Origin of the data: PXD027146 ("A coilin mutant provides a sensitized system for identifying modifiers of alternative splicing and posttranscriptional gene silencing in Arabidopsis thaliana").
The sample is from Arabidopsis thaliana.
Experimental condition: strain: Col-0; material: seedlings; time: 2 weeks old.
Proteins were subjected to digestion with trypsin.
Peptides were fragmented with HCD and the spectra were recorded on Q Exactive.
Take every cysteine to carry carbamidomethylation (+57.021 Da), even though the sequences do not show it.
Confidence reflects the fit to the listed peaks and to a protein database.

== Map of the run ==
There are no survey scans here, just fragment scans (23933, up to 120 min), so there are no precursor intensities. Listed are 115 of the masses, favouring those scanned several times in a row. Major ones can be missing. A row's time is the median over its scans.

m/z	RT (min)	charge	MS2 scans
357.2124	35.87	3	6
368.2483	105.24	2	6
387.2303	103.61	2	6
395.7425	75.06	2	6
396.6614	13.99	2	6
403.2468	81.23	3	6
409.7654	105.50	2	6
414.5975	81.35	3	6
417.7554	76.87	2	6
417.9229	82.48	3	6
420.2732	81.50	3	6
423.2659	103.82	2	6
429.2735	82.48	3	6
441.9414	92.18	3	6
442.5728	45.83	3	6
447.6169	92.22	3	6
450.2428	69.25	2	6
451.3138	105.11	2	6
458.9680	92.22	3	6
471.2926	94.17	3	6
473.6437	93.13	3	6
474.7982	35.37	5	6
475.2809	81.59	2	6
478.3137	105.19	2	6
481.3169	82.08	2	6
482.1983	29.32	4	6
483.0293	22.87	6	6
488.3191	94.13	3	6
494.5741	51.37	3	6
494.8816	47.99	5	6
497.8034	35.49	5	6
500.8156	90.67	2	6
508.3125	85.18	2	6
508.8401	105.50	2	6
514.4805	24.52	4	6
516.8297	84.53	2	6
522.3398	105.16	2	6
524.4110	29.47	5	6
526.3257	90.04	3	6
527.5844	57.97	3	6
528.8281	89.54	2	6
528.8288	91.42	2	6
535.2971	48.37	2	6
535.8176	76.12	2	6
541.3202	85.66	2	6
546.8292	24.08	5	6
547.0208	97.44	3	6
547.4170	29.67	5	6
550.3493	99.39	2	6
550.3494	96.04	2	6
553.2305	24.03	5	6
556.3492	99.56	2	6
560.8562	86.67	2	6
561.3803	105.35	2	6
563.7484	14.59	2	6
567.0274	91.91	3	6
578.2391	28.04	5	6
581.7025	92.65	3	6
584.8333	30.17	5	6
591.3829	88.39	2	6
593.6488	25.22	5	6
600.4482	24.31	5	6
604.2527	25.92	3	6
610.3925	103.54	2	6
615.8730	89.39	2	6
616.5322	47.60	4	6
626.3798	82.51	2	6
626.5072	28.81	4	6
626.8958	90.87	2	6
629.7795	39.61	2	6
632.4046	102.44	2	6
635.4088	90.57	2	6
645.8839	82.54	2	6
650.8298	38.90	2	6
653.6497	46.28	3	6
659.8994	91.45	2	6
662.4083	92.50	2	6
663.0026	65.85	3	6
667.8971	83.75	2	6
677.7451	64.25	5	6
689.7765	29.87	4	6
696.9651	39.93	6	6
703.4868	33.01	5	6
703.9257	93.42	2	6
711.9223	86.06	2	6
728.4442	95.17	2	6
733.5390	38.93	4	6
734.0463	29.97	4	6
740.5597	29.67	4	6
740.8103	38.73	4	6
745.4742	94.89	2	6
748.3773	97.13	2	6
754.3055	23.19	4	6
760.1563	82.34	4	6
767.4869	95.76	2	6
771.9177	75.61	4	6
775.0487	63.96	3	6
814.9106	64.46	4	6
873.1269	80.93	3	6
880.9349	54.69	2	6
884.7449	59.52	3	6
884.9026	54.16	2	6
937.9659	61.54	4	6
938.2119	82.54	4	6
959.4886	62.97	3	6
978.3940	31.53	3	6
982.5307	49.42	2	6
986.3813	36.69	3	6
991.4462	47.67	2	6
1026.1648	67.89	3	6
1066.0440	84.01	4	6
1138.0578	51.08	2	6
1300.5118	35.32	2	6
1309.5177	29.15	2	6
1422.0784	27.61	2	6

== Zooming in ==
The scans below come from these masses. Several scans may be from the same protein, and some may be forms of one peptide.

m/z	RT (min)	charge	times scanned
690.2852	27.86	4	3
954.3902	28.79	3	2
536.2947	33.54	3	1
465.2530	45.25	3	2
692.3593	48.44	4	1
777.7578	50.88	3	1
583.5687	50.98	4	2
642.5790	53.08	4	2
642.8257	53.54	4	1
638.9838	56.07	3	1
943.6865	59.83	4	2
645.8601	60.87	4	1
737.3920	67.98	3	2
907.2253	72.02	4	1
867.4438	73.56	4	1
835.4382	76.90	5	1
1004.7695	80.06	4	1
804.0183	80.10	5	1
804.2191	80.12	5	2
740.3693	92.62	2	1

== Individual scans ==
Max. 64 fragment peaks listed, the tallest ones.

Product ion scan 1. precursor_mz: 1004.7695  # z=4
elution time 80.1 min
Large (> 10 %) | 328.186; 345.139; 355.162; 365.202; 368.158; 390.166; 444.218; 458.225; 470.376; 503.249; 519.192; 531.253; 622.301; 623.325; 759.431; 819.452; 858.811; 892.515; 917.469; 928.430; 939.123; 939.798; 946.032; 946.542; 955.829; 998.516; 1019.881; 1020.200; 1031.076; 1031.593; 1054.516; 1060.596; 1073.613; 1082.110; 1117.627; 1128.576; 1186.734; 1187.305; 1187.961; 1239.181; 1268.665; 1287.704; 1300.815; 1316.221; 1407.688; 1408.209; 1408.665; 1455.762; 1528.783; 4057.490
Candidates, best first: {"TENLPEYIFYDGPPFATGLPHYGHILAGTIKDIVTR": "90%"}
From: Isoleucine--tRNA ligase, cytoplasmic (At4g10320, F4JLM5)
Annotated peaks:
* 345.14 = b(3)+
* 1316.22 = y(25)++
* 390.17 = int(PEY)
* 1287.70 = y(24)++
* 858.81 = y(24)+++
* 946.03 = y(17)++
* 503.25 = int(LPEY)
* 1239.18 = y(23)++
* 1073.61 = y(10)+
* 1031.08 = y(19)++
* 1186.73 = y(11)+
* 1528.78 = y(28)++
* 458.23 = b(4)+
* 328.19 = int(DIV)

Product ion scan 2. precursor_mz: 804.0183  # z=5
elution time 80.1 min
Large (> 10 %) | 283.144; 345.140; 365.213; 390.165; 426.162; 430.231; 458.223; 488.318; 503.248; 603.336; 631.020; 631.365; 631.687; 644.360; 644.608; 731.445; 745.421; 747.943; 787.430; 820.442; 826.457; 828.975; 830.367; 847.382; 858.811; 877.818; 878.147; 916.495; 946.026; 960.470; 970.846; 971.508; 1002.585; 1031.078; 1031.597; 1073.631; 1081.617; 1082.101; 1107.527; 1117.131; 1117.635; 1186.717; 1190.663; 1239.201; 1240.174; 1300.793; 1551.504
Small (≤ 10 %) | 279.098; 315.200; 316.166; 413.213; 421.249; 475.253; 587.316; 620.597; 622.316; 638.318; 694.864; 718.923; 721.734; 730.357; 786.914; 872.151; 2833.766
The same neutral mass as scan 1, at another charge and at about the same time. Shared peaks include scan 1's b(3)+, b(4)+, y(10)+, y(11)+, y(17)++, y(19)++, y(23)++ and y(24)+++.
Candidates, best first: {"TENLPEYIFYDGPPFATGLPHYGHILAGTIKDIVTR": "99%"}
From: Isoleucine--tRNA ligase, cytoplasmic (At4g10320, F4JLM5)
Annotated peaks:
* 946.03 = y(17)++
* 858.81 = y(24)+++
* 1073.63 = y(10)+
* 1239.20 = y(23)++
* 1186.72 = y(11)+
* 1117.64 = y(21)++ isotope
* 1081.62 = y(20)++
* 847.38 = b(7)+
* 390.17 = int(PEY)
* 1002.59 = y(9)+
* 960.47 = b(8)+
* 826.46 = y(23)+++
* 878.15 = y(25)+++ isotope
* 345.14 = b(3)+
* 1117.13 = y(21)++
* 488.32 = y(4)+
* 458.22 = b(4)+
* 828.98 = y(15)++
* 1031.08 = y(19)++
* 830.37 = b(7)-NH3+
* 603.34 = y(5)+
* 877.82 = y(25)+++
* 1190.66 = y(22)++
* 631.02 = y(17)+++
* 1107.53 = b(9)+
* 731.45 = y(6)+
* 503.25 = int(LPEY)
* 430.23 = a(4)+
* 718.92 = y(13)++
* 587.32 = int(PFATGL)
* 316.17 = int(PFA)
* 279.10 = int(YD)

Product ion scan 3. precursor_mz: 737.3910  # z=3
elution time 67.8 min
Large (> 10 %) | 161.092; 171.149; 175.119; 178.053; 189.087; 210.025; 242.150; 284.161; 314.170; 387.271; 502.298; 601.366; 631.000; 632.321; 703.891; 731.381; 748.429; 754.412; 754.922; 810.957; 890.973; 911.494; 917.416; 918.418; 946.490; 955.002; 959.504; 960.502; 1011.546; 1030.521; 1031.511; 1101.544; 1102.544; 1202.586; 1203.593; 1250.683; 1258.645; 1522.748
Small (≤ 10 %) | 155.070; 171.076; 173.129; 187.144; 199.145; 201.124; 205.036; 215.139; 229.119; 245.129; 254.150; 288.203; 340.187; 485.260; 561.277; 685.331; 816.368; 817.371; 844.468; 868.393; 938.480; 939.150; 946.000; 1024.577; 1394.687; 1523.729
Candidates, best first: {"STIQCLTRPELYFVDVLR": "99%"}
From: Annexin D1 (ANN1, Q9SYT0)
Annotated peaks:
* 890.97 = y(14)++
* 955.00 = y(15)++
* 387.27 = y(3)+
* 946.49 = y(15)-NH3++
* 1250.68 = y(10)+
* 314.17 = int(VDV)
* 1011.55 = y(16)++
* 810.96 = y(13)++
* 748.43 = y(6)+
* 175.12 = y(1)+
* 754.41 = y(12)++
* 284.16 = b(3)-H2O+
* 911.49 = y(7)+
* 601.37 = y(5)+
* 189.09 = b(2)+
* 960.50 = b(8)+
* 731.38 = p-H2O+++
* 502.30 = y(4)+
* 703.89 = y(11)++
* 242.15 = int(IQ)
* 161.09 = a(2)+
* 946.00 = y(15)-H2O++
* 1024.58 = y(8)+
* 187.14 = int(TI-CO)
* 171.08 = b(2)-H2O+
* 288.20 = y(2)+
* 340.19 = int(PEL)
* 685.33 = b(6)-H2O+
* 215.14 = int(TI)

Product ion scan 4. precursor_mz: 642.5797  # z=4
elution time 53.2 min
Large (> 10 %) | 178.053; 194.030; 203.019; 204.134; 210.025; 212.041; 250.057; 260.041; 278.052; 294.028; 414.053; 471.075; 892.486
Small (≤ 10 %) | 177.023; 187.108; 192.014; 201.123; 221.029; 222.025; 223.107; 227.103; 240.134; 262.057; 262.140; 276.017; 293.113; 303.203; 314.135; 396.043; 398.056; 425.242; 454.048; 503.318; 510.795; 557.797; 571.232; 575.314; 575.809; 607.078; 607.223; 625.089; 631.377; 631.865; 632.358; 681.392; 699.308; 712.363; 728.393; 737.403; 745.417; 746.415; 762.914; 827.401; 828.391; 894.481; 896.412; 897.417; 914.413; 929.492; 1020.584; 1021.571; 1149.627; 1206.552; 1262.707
Candidates, best first: {"GAKPESAADSYEVLEKFNGASLVGK": "99%"}
From: Isoleucine--tRNA ligase, cytoplasmic (At4g10320, F4JLM5)
Annotated peaks:
* 204.13 = y(2)+
* 892.49 = y(9)+
* 631.87 = y(12)++
* 681.39 = y(13)++
* 914.41 = b(10)+
* 1020.58 = y(10)+
* 745.42 = y(8)+
* 303.20 = y(3)+
* 510.80 = y(10)++
* 712.36 = b(8)+
* 631.38 = y(7)+
* 1262.71 = y(12)+
* 240.13 = b(3)-NH3+
* 728.39 = y(8)-NH3+
* 503.32 = y(5)+
* 187.11 = y(2)-NH3+
* 896.41 = b(10)-H2O+
* 737.40 = y(14)-NH3++
* 575.31 = y(11)++
* 1149.63 = y(11)+

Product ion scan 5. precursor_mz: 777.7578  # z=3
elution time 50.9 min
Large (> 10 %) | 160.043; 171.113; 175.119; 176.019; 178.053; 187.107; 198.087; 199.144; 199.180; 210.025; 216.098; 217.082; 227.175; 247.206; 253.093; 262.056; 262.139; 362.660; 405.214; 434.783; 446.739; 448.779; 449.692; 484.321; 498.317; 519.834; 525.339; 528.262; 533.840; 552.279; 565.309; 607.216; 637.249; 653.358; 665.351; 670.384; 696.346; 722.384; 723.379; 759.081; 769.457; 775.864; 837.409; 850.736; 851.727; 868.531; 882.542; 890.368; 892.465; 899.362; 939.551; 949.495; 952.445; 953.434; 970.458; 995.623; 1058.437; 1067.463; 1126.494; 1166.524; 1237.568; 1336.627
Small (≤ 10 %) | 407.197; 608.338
Candidates, best first: {"IIKKGENLVVAVDDDGLFTER": "99%"}
From: Isoleucine--tRNA ligase, cytoplasmic (At4g10320, F4JLM5)
Annotated peaks:
* 1067.46 = y(9)+
* 1237.57 = y(11)+
* 1166.52 = y(10)+
* 722.38 = y(6)+
* 1336.63 = y(12)+
* 199.18 = a(2)+
* 952.45 = y(8)+
* 552.28 = y(4)+
* 837.41 = y(7)+
* 995.62 = b(9)+
* 175.12 = y(1)+
* 227.18 = b(2)+
* 498.32 = b(9)++
* 405.21 = y(3)+
* 448.78 = b(8)++
* 665.35 = y(5)+

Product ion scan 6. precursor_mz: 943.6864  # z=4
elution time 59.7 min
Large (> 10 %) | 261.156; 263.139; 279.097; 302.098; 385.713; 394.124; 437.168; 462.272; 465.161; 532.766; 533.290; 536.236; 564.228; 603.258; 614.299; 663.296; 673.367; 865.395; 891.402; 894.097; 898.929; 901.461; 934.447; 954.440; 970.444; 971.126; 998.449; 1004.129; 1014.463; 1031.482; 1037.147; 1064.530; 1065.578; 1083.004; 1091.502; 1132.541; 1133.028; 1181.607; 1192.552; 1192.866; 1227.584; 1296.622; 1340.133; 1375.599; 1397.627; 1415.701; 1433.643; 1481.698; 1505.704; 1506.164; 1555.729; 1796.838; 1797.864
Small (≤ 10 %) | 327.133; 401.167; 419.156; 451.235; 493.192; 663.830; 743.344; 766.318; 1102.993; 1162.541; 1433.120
Candidates, best first: {"VVADDYVTDDSGTGIVHCAPAFGEDDYRVCLLNK": "90%"}
From: Isoleucine--tRNA ligase, cytoplasmic (At4g10320, F4JLM5)
Annotated peaks:
* 1004.13 = y(27)+++
* 302.10 = int(ADD)
* 1083.00 = y(18)++
* 1505.70 = y(27)++
* 1065.58 = y(8)+
* 898.93 = y(15)++
* 1796.84 = y(15)+
* 1132.54 = y(19)++
* 970.44 = y(26)+++
* 261.16 = y(2)+
* 1037.15 = y(28)+++
* 1481.70 = y(12)+
* 663.30 = b(6)+
* 533.29 = y(8)++
* 1296.62 = y(23)++
* 394.12 = int(DDY)
* 1091.50 = y(29)+++
* 465.16 = int(ADDY)
* 1014.46 = y(17)++
* 934.45 = y(16)++
* 1340.13 = y(24)++
* 1397.63 = y(25)++
* 493.19 = int(DDYV)
* 401.17 = int(VADD)

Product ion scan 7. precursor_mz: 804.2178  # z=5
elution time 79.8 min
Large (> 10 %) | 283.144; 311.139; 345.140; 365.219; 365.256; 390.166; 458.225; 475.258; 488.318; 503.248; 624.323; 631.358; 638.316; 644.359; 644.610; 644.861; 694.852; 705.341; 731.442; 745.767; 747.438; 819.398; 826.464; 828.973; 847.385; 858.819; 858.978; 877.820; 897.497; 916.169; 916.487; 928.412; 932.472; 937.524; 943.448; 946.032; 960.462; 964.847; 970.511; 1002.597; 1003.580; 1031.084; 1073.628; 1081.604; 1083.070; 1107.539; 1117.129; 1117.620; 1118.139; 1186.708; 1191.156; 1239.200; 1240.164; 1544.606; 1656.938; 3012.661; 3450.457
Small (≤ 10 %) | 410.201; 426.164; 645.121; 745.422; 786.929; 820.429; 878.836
Candidates, best first: {"TENLPEYIFYDGPPFATGLPHYGHILAGTIKDIVTR at M+1": "99%"}
From: Isoleucine--tRNA ligase, cytoplasmic (At4g10320, F4JLM5)
Annotated peaks:
* 946.03 = y(17)++
* 1002.60 = y(9)+
* 1239.20 = y(23)++
* 858.82 = y(24)+++
* 826.46 = y(23)+++
* 847.39 = b(7)+
* 1081.60 = y(20)++
* 1186.71 = y(11)+
* 345.14 = b(3)+
* 390.17 = int(PEY)
* 1031.08 = y(19)++
* 1073.63 = y(10)+
* 960.46 = b(8)+
* 828.97 = y(15)++
* 731.44 = y(6)+
* 488.32 = y(4)+
* 458.23 = b(4)+
* 877.82 = y(25)+++
* 943.45 = b(8)-NH3+
* 1117.13 = y(21)++
* 1107.54 = b(9)+
* 937.52 = y(17)-NH3++
* 747.44 = y(14)++
* 283.14 = int(FY-CO)
* 970.51 = y(27)+++
* 932.47 = a(8)+
* 503.25 = int(LPEY)
* 897.50 = y(16)++
* 1656.94 = y(15)+
* 916.17 = y(26)+++
* 311.14 = int(FY)
* 426.16 = int(FYD)

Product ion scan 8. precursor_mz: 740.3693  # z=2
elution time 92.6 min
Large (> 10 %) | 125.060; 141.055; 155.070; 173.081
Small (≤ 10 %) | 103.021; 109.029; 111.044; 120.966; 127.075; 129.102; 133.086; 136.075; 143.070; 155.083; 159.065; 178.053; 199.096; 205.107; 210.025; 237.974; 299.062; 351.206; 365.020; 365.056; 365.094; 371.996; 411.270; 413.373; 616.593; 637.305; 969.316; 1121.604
Candidates, best first: no peptide assigned

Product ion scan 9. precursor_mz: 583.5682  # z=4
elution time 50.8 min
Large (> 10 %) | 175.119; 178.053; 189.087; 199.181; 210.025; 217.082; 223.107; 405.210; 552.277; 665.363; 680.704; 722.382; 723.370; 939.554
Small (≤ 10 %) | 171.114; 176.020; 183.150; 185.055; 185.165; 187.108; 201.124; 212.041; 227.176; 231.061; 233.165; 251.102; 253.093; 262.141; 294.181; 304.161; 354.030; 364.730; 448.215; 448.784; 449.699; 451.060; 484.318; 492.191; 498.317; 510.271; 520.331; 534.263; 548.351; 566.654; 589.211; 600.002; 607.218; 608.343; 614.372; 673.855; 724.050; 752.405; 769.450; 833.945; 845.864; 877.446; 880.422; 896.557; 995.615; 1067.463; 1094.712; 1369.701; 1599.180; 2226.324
The same neutral mass as scan 5, in a different charge state and at about the same time. Recurring here: that scan's b(9)+, b(9)++, y(1)+, y(3)+, y(4)+, y(5)+, y(6)+ and y(9)+.
Candidates, best first: {"IIKKGENLVVAVDDDGLFTER": "99%"}
From: Isoleucine--tRNA ligase, cytoplasmic (At4g10320, F4JLM5)
Annotated peaks:
* 552.28 = y(4)+
* 405.21 = y(3)+
* 199.18 = a(2)+
* 722.38 = y(6)+
* 175.12 = y(1)+
* 665.36 = y(5)+
* 227.18 = b(2)+
* 231.06 = int(DD)
* 171.11 = int(VA)
* 304.16 = y(2)+
* 995.62 = b(9)+
* 498.32 = b(9)++
* 833.95 = b(16)++
* 896.56 = b(8)+
* 1067.46 = y(9)+
* 448.78 = b(8)++
* 534.26 = y(4)-H2O+

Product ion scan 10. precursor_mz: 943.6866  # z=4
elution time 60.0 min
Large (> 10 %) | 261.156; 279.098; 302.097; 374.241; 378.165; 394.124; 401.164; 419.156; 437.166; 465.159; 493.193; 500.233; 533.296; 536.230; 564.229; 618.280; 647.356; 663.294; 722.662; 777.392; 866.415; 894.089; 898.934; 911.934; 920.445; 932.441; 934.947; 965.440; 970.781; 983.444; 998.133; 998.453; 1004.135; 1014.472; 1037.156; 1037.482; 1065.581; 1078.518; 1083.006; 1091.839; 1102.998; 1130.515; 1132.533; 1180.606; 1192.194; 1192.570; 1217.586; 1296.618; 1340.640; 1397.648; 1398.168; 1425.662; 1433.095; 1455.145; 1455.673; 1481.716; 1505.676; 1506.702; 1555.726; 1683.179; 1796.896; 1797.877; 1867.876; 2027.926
The same precursor as scan 6 and at about the same time. The peaks in common include scan 6's y(17)++, y(18)++, y(19)++, y(23)++, y(25)++, y(27)++, y(27)+++ and y(28)+++.
Candidates, best first: {"VVADDYVTDDSGTGIVHCAPAFGEDDYRVCLLNK": "99%"}
From: Isoleucine--tRNA ligase, cytoplasmic (At4g10320, F4JLM5)
Annotated peaks:
* 1037.48 = y(28)+++ isotope
* 1004.14 = y(27)+++
* 302.10 = int(ADD)
* 1083.01 = y(18)++
* 898.93 = y(15)++
* 1505.68 = y(27)++
* 1014.47 = y(17)++
* 465.16 = int(ADDY)
* 1132.53 = y(19)++
* 261.16 = y(2)+
* 1065.58 = y(8)+
* 663.29 = b(6)+
* 533.30 = y(8)++
* 1037.16 = y(28)+++
* 394.12 = int(DDY)
* 1481.72 = y(12)+
* 1796.90 = y(15)+
* 401.16 = int(VADD)
* 1296.62 = y(23)++
* 500.23 = b(5)+
* 378.17 = int(DYV)
* 1180.61 = y(9)+
* 493.19 = int(DDYV)
* 1455.15 = y(26)++
* 1397.65 = y(25)++
* 1867.88 = y(16)+
* 374.24 = y(3)+
* 1217.59 = y(21)++
* 2027.93 = y(17)+
* 647.36 = y(5)+

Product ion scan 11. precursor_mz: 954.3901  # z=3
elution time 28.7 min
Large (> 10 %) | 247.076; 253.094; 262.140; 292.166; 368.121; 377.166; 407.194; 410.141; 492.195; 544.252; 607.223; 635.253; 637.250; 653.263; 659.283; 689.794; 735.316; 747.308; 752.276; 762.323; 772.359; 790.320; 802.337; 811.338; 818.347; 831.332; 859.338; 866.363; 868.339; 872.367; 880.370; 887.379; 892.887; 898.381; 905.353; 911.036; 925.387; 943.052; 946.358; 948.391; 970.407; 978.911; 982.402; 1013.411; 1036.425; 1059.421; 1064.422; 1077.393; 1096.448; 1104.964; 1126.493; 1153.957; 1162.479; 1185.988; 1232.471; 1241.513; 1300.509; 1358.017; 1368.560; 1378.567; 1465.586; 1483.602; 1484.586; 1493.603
Candidates, best first: no reliable match

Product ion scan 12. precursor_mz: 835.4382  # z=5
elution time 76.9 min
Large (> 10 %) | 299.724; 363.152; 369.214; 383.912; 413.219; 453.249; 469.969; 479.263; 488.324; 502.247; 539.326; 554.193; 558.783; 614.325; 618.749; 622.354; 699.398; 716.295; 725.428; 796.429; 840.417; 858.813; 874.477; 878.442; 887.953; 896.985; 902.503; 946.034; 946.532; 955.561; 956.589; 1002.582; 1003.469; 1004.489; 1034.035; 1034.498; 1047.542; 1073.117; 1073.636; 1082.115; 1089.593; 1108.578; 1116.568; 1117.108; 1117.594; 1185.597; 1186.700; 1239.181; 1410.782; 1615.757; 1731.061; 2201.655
Candidates, best first: {"RTENLPEYIFYDGPPFATGLPHYGHILAGTIKDIVTR at M+1": "90%"}
From: Isoleucine--tRNA ligase, cytoplasmic (At4g10320, F4JLM5)
Annotated peaks:
* 840.42 = b(7)+
* 858.81 = y(24)+++
* 1003.47 = b(8)+
* 946.53 = y(17)++ isotope
* 1239.18 = y(23)++
* 1116.57 = b(9)+
* 946.03 = y(17)++
* 614.33 = b(5)+
* 1186.70 = y(11)+
* 1002.58 = y(9)+
* 1073.64 = y(10)+
* 369.21 = int(TGLP)
* 502.25 = b(8)++
* 1117.11 = y(21)++
* 558.78 = b(9)++
* 413.22 = int(PPFA)
* 488.32 = y(4)+

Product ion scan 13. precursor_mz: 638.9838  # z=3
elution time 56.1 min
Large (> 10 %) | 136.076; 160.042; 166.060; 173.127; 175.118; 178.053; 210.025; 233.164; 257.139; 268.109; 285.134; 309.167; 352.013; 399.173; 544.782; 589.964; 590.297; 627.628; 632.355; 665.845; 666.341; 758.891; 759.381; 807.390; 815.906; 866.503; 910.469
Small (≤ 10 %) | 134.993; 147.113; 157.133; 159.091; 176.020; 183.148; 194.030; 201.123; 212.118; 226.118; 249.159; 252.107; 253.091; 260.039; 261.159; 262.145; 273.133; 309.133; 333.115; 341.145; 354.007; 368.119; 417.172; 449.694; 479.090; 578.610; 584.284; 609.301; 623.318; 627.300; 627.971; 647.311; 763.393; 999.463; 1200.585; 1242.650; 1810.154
Candidates, best first: {"FHNWLENARDWAISR": "99%"}
From: Isoleucine--tRNA ligase, cytoplasmic (At4g10320, F4JLM5)
Annotated peaks:
* 815.91 = y(13)++
* 285.13 = b(2)+
* 758.89 = y(12)++
* 257.14 = a(2)+
* 632.36 = y(5)+
* 666.34 = y(11)++ isotope
* 175.12 = y(1)+
* 807.39 = y(13)-NH3++
* 665.85 = y(11)++
* 544.78 = y(9)++
* 399.17 = b(3)+
* 609.30 = y(10)++
* 159.09 = immonium W

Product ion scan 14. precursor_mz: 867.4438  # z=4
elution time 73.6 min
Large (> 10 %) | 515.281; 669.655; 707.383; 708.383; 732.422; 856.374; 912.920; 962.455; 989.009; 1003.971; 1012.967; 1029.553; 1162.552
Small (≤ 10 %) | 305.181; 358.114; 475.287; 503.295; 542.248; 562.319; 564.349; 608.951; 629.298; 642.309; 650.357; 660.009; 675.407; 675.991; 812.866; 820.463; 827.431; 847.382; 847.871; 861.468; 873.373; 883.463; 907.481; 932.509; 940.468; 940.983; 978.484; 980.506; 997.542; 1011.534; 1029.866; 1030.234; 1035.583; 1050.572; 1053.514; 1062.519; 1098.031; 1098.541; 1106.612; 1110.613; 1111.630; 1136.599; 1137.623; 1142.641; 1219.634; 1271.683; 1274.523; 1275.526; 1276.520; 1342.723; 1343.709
Candidates, best first: {"AMGTKDVRVDEEFFSLVTVAEIPAEGLSGLGTK": "90%"}
From: Ribosomal protein L31e family protein (MIK19.16, A8MR49)
Annotated peaks:
* 1029.55 = y(11)+
* 515.28 = y(11)++
* 732.42 = y(8)+
* 1098.54 = b(20)++
* 861.47 = y(9)+
* 932.51 = y(10)+
* 562.32 = y(6)+
* 1271.68 = y(13)+
* 675.99 = b(18)+++
* 1342.72 = y(14)+
* 1011.53 = y(11)-H2O+
* 305.18 = y(3)+
* 475.29 = y(5)+
* 1142.64 = y(12)+
* 1219.63 = b(22)++
* 675.41 = y(7)+
* 642.31 = b(17)+++

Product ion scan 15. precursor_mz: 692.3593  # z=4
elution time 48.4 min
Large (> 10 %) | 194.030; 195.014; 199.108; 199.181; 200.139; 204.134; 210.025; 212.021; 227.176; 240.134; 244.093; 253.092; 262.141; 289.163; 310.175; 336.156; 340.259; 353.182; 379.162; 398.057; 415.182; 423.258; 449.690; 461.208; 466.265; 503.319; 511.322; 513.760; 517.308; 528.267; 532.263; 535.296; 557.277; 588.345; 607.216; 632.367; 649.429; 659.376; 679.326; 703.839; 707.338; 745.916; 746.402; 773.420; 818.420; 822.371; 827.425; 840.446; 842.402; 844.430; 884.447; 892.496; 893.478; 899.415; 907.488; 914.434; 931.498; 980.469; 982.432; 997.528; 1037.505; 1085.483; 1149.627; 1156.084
Relative to scan 4, the neutral mass is about 199.12 Da heavier. Recurring here: that scan's y(2)+, y(5)+, y(9)+ and y(11)+.
Candidates, best first: {"AKGAKPESAADSYEVLEKFNGASLVGK": "90%"}
From: Isoleucine--tRNA ligase, cytoplasmic (At4g10320, F4JLM5)
Annotated peaks:
* 204.13 = y(2)+
* 1149.63 = y(11)+
* 893.48 = b(10)-H2O+
* 840.45 = b(9)+
* 892.50 = y(9)+
* 745.92 = y(14)++
* 557.28 = b(12)++
* 1156.08 = y(22)++
* 240.13 = b(3)-NH3+
* 503.32 = y(5)+
* 200.14 = b(2)+
* 513.76 = b(11)++

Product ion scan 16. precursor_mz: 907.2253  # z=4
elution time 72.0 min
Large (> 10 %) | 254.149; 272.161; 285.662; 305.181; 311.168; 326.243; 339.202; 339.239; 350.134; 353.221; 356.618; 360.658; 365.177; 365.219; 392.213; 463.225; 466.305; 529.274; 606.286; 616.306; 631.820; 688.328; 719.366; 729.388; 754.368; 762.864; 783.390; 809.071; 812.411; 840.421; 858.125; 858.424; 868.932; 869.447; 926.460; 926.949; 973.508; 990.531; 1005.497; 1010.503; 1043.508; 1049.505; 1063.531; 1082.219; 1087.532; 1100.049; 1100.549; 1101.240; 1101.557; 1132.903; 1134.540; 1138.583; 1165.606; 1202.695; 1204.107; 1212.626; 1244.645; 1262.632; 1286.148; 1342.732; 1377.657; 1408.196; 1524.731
Candidates, best first: {"LVIGTLSQDKFPQISFDLVFDKEFELSHSGTK": "99%"}
From: Histone deacetylase HDT2 (HDT2, Q56WH4)
Annotated peaks:
* 1212.63 = y(21)++
* 1005.50 = y(9)+
* 1134.54 = y(10)+
* 1100.55 = y(19)++ isotope
* 1524.73 = y(13)+
* 729.39 = y(7)+
* 1043.51 = y(18)++
* 1138.58 = y(30)+++
* 616.31 = y(6)+
* 254.15 = int(IGT-H2O)
* 858.42 = y(8)+
* 392.21 = y(4)+
* 1262.63 = y(11)+
* 1377.66 = y(12)+
* 272.16 = int(IGT)
* 1100.05 = y(19)++
* 529.27 = y(5)+
* 762.86 = y(13)++
* 1204.11 = y(21)-NH3++
* 1202.70 = b(11)+
* 688.33 = int(PQISFD)
* 926.46 = y(16)++
* 350.13 = int(SFD)
* 1286.15 = y(22)++
* 812.41 = y(14)++
* 1010.50 = y(26)+++
* 1244.65 = y(11)-H2O+
* 840.42 = y(8)-H2O+
* 631.82 = y(11)++
* 754.37 = y(13)-NH3++
* 868.93 = y(15)++
* 466.31 = b(5)-H2O+
* 339.20 = int(PQI)
* 326.24 = b(3)+
* 305.18 = y(3)+

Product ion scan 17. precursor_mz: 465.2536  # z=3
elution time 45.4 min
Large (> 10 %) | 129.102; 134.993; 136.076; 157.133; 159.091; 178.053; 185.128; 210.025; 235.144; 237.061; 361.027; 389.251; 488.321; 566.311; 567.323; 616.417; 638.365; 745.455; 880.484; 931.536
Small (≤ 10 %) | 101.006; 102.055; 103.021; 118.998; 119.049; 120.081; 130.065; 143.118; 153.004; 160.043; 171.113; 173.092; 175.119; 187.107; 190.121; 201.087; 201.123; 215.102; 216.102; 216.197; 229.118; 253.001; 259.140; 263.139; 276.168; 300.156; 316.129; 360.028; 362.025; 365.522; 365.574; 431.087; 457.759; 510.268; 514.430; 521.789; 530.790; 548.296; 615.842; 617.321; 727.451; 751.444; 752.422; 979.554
Candidates, best first: {"YVAEWEKVITR": "99%"}
From: Isoleucine--tRNA ligase, cytoplasmic (At4g10320, F4JLM5)
Annotated peaks:
* 136.08 = immonium Y
* 235.14 = a(2)+
* 159.09 = immonium W
* 566.31 = y(9)++
* 616.42 = y(5)+
* 745.46 = y(6)+
* 488.32 = y(4)+
* 389.25 = y(3)+
* 931.54 = y(7)+
* 102.06 = immonium E
* 175.12 = y(1)+
* 173.09 = int(AE-CO)
* 316.13 = int(EW)
* 615.84 = y(10)++
* 201.09 = int(AE)
* 521.79 = y(8)-H2O++
* 143.12 = int(VA-CO)
* 530.79 = y(8)++
* 263.14 = b(2)+
* 300.16 = int(VAE)
* 276.17 = y(2)+
* 171.11 = int(VA)
* 259.14 = y(2)-NH3+
* 457.76 = y(7)-NH3++
* 727.45 = y(6)-H2O+

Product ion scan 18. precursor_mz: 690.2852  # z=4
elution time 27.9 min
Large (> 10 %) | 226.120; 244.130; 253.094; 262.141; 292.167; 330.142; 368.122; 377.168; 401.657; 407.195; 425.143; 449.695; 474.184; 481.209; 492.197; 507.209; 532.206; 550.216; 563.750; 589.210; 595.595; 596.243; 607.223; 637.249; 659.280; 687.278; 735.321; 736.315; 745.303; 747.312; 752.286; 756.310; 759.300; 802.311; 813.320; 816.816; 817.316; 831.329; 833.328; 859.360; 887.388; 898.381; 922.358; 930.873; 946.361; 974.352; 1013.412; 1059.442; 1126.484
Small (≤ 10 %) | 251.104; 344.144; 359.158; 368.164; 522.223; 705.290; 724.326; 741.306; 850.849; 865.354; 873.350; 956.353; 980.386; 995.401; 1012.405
Candidates, best first: none found

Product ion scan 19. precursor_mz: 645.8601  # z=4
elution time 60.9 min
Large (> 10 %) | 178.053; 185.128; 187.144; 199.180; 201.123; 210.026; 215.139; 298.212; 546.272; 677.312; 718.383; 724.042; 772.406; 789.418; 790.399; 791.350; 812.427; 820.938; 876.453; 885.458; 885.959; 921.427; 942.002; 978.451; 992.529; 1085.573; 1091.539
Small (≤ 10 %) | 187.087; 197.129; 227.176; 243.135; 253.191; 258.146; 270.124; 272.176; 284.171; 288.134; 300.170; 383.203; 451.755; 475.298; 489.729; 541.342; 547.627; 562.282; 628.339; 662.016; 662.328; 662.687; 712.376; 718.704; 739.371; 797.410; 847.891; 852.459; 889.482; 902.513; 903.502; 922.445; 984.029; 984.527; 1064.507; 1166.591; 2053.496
Candidates, best first: {"AILLWTLEPGERDALLANEATKR": "99%"}
From: Annexin D1 (ANN1, Q9SYT0)
Annotated peaks:
* 820.94 = y(15)++
* 298.21 = b(3)+
* 185.13 = b(2)+
* 942.00 = y(17)++
* 992.53 = y(18)++
* 885.96 = y(16)++ isotope
* 885.46 = y(16)++
* 718.38 = y(6)+
* 789.42 = y(7)+
* 199.18 = int(IL-CO)
* 187.14 = int(TL-CO)
* 812.43 = y(15)-NH3++
* 772.41 = y(14)++
* 876.45 = y(16)-H2O++
* 215.14 = int(TL)
* 1085.57 = y(19)++
* 724.04 = y(19)+++
* 475.30 = y(4)+
* 662.02 = y(18)+++
* 227.18 = int(IL)
* 547.63 = y(15)+++
* 288.13 = int(WT)
* 272.18 = int(LW-CO)
* 902.51 = y(8)+
* 984.53 = y(18)-NH3++ isotope
* 300.17 = int(LW)
* 270.12 = int(WT-H2O)
* 628.34 = y(17)+++
* 243.14 = int(LE)
* 984.03 = y(18)-NH3++
* 197.13 = int(TL-H2O)
* 451.76 = y(8)++

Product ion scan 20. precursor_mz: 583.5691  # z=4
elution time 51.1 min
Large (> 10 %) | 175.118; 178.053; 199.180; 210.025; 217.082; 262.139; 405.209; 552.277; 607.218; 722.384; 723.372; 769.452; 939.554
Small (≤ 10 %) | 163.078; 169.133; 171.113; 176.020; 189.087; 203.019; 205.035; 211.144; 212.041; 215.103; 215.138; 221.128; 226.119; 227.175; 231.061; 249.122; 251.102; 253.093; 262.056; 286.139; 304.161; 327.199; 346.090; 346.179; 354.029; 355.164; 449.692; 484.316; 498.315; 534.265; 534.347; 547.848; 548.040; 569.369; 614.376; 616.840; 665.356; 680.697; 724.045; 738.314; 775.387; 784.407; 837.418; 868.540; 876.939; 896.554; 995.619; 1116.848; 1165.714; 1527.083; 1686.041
Same precursor as scan 9 and at about the same time. Shared peaks include that scan's b(9)+, b(9)++, y(1)+, y(2)+, y(3)+, y(4)+, y(5)+ and y(6)+.
Candidates, best first: {"IIKKGENLVVAVDDDGLFTER": "99%"}
From: Isoleucine--tRNA ligase, cytoplasmic (At4g10320, F4JLM5)
Annotated peaks:
* 552.28 = y(4)+
* 405.21 = y(3)+
* 175.12 = y(1)+
* 722.38 = y(6)+
* 199.18 = a(2)+
* 665.36 = y(5)+
* 171.11 = int(VA)
* 231.06 = int(DD)
* 547.85 = b(10)++
* 896.55 = b(8)+
* 534.27 = y(4)-H2O+
* 227.18 = b(2)+
* 498.32 = b(9)++
* 304.16 = y(2)+
* 215.10 = int(VD)
* 995.62 = b(9)+
* 249.12 = int(FT)
* 346.09 = int(DDD)
* 169.13 = b(3)-H2O++
* 286.14 = int(AVD)
* 221.13 = int(FT-CO)
* 327.20 = int(NLV)

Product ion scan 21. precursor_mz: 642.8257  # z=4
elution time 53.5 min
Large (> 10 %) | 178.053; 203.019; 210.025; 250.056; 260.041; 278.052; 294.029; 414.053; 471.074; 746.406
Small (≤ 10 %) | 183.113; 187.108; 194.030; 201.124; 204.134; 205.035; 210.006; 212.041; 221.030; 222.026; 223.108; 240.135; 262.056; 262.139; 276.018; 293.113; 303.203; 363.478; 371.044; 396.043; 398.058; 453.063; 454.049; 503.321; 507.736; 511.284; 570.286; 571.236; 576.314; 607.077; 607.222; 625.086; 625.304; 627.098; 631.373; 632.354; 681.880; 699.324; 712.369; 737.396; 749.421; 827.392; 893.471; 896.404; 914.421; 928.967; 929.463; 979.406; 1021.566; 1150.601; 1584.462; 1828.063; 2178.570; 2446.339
Relative to scan 4, this peptide measures about 0.98 Da heavier. The peaks in common include scan 4's b(8)+, b(10)+, y(2)+, y(3)+, y(5)+ and y(7)+. Shifted by that mass, divided by the ion's charge: scan 4's y(8)+ to 746.41, y(9)+ to 893.47, y(10)+ to 1021.57, y(10)++ to 511.28, y(11)+ to 1150.60.
Candidates, best first: {"GAKPESAADSYEVLEKFN(+0.98)GASLVGK": "98%"}
From: Isoleucine--tRNA ligase, cytoplasmic (At4g10320, F4JLM5)
Annotated peaks:
* 746.41 = y(8)+
* 681.88 = y(13)++
* 893.47 = y(9)+
* 631.37 = y(7)+
* 204.13 = y(2)+
* 632.35 = y(12)++
* 303.20 = y(3)+
* 896.40 = b(10)-H2O+
* 827.39 = b(9)+
* 914.42 = b(10)+
* 1021.57 = y(10)+
* 240.14 = b(3)-NH3+
* 929.46 = y(17)++ isotope
* 1150.60 = y(11)+
* 511.28 = y(10)++
* 737.40 = y(14)-H2O++
* 570.29 = b(6)+
* 187.11 = y(2)-NH3+
* 928.97 = y(17)++
* 503.32 = y(5)+
* 712.37 = b(8)+

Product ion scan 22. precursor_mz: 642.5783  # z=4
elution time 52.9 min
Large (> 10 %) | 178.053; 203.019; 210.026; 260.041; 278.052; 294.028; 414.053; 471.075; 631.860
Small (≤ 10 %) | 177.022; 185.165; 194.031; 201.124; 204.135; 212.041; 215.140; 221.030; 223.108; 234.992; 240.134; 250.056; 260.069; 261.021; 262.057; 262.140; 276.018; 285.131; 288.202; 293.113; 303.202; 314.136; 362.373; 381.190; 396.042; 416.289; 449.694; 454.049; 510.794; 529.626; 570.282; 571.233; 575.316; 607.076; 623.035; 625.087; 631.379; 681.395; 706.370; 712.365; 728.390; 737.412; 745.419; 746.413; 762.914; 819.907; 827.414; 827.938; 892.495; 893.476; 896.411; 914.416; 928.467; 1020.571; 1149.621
Same precursor as scan 4 and at about the same time. Recurring here: scan 4's y(8)+, y(9)+, y(10)+, y(10)++, y(11)+, y(11)++, y(12)++ and y(13)++.
Candidates, best first: {"GAKPESAADSYEVLEKFNGASLVGK": "99%"}
From: Isoleucine--tRNA ligase, cytoplasmic (At4g10320, F4JLM5)
Annotated peaks:
* 631.86 = y(12)++
* 892.50 = y(9)+
* 681.40 = y(13)++
* 204.14 = y(2)+
* 914.42 = b(10)+
* 712.37 = b(8)+
* 896.41 = b(10)-H2O+
* 745.42 = y(8)+
* 510.79 = y(10)++
* 303.20 = y(3)+
* 575.32 = y(11)++
* 240.13 = b(3)-NH3+
* 1020.57 = y(10)+
* 1149.62 = y(11)+
* 928.47 = y(17)++
* 737.41 = y(14)-NH3++
* 416.29 = y(4)+
* 728.39 = y(8)-NH3+
* 570.28 = b(6)+
* 631.38 = y(7)+

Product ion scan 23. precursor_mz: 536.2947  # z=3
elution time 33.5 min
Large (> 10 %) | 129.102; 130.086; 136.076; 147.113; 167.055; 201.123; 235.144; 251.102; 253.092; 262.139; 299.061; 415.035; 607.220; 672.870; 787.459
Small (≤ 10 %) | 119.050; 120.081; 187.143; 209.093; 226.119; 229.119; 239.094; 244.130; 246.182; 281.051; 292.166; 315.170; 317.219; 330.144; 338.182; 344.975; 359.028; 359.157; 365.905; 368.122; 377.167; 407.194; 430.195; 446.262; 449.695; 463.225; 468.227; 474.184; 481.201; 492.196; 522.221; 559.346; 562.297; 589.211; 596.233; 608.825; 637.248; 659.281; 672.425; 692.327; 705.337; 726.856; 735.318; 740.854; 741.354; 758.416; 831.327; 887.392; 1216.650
Candidates, best first: {"YVKDADKDIIEAVK": "99%"}
From: Isoleucine--tRNA ligase, cytoplasmic (At4g10320, F4JLM5)
Annotated peaks:
* 136.08 = immonium Y
* 129.10 = y(1)-H2O+
* 235.14 = a(2)+
* 147.11 = y(1)+
* 130.09 = y(1)-NH3+
* 787.46 = y(7)+
* 672.87 = y(12)++
* 559.35 = y(5)+
* 430.20 = int(KDAD)
* 672.43 = y(6)+
* 446.26 = y(4)+
* 317.22 = y(3)+
* 359.16 = int(DKD)
* 692.33 = b(6)+
* 246.18 = y(2)+
* 468.23 = b(8)++
* 315.17 = int(KDA)
* 1216.65 = y(11)+
* 608.83 = y(11)++

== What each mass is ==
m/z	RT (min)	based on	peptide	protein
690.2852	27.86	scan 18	unassigned	-
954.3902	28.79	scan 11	unassigned	-
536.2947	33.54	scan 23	YVKDADKDIIEAVK	At4g10320
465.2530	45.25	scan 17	YVAEWEKVITR	At4g10320
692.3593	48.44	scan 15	AKGAKPESAADSYEVLEKFNGASLVGK	At4g10320
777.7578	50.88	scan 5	IIKKGENLVVAVDDDGLFTER	At4g10320
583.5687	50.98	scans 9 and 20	IIKKGENLVVAVDDDGLFTER	At4g10320
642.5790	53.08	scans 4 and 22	GAKPESAADSYEVLEKFNGASLVGK	At4g10320
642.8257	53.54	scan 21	GAKPESAADSYEVLEKFN(+0.98)GASLVGK	At4g10320
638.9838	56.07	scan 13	FHNWLENARDWAISR	At4g10320
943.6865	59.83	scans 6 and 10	VVADDYVTDDSGTGIVHCAPAFGEDDYRVCLLNK	At4g10320
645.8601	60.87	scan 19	AILLWTLEPGERDALLANEATKR	ANN1
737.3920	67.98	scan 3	STIQCLTRPELYFVDVLR	ANN1
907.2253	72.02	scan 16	LVIGTLSQDKFPQISFDLVFDKEFELSHSGTK	HDT2
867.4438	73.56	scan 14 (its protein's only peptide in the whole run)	AMGTKDVRVDEEFFSLVTVAEIPAEGLSGLGTK	MIK19.16 (rests on one peptide)
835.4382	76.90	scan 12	RTENLPEYIFYDGPPFATGLPHYGHILAGTIKDIVTR at M+1	At4g10320
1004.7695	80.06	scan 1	TENLPEYIFYDGPPFATGLPHYGHILAGTIKDIVTR	At4g10320
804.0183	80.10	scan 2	TENLPEYIFYDGPPFATGLPHYGHILAGTIKDIVTR	At4g10320
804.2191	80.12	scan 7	TENLPEYIFYDGPPFATGLPHYGHILAGTIKDIVTR at M+1	At4g10320
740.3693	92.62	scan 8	unassigned	-

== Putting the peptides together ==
- Scans 1, 2, 4, 5, 6, 7, 9, 10, 12, 13, 15, 17, 20, 21, 22 and 23: 9 peptides of Isoleucine--tRNA ligase, cytoplasmic (At4g10320, F4JLM5). These scans cover residues 35-71, 128-138, 292-318, 337-391, 399-412 and 475-489 of its 1190 residues.
- Scans 3 and 19: 2 peptides of Annexin D1 (ANN1, Q9SYT0). These scans cover residues 76-98 and 235-252 of its 317 residues.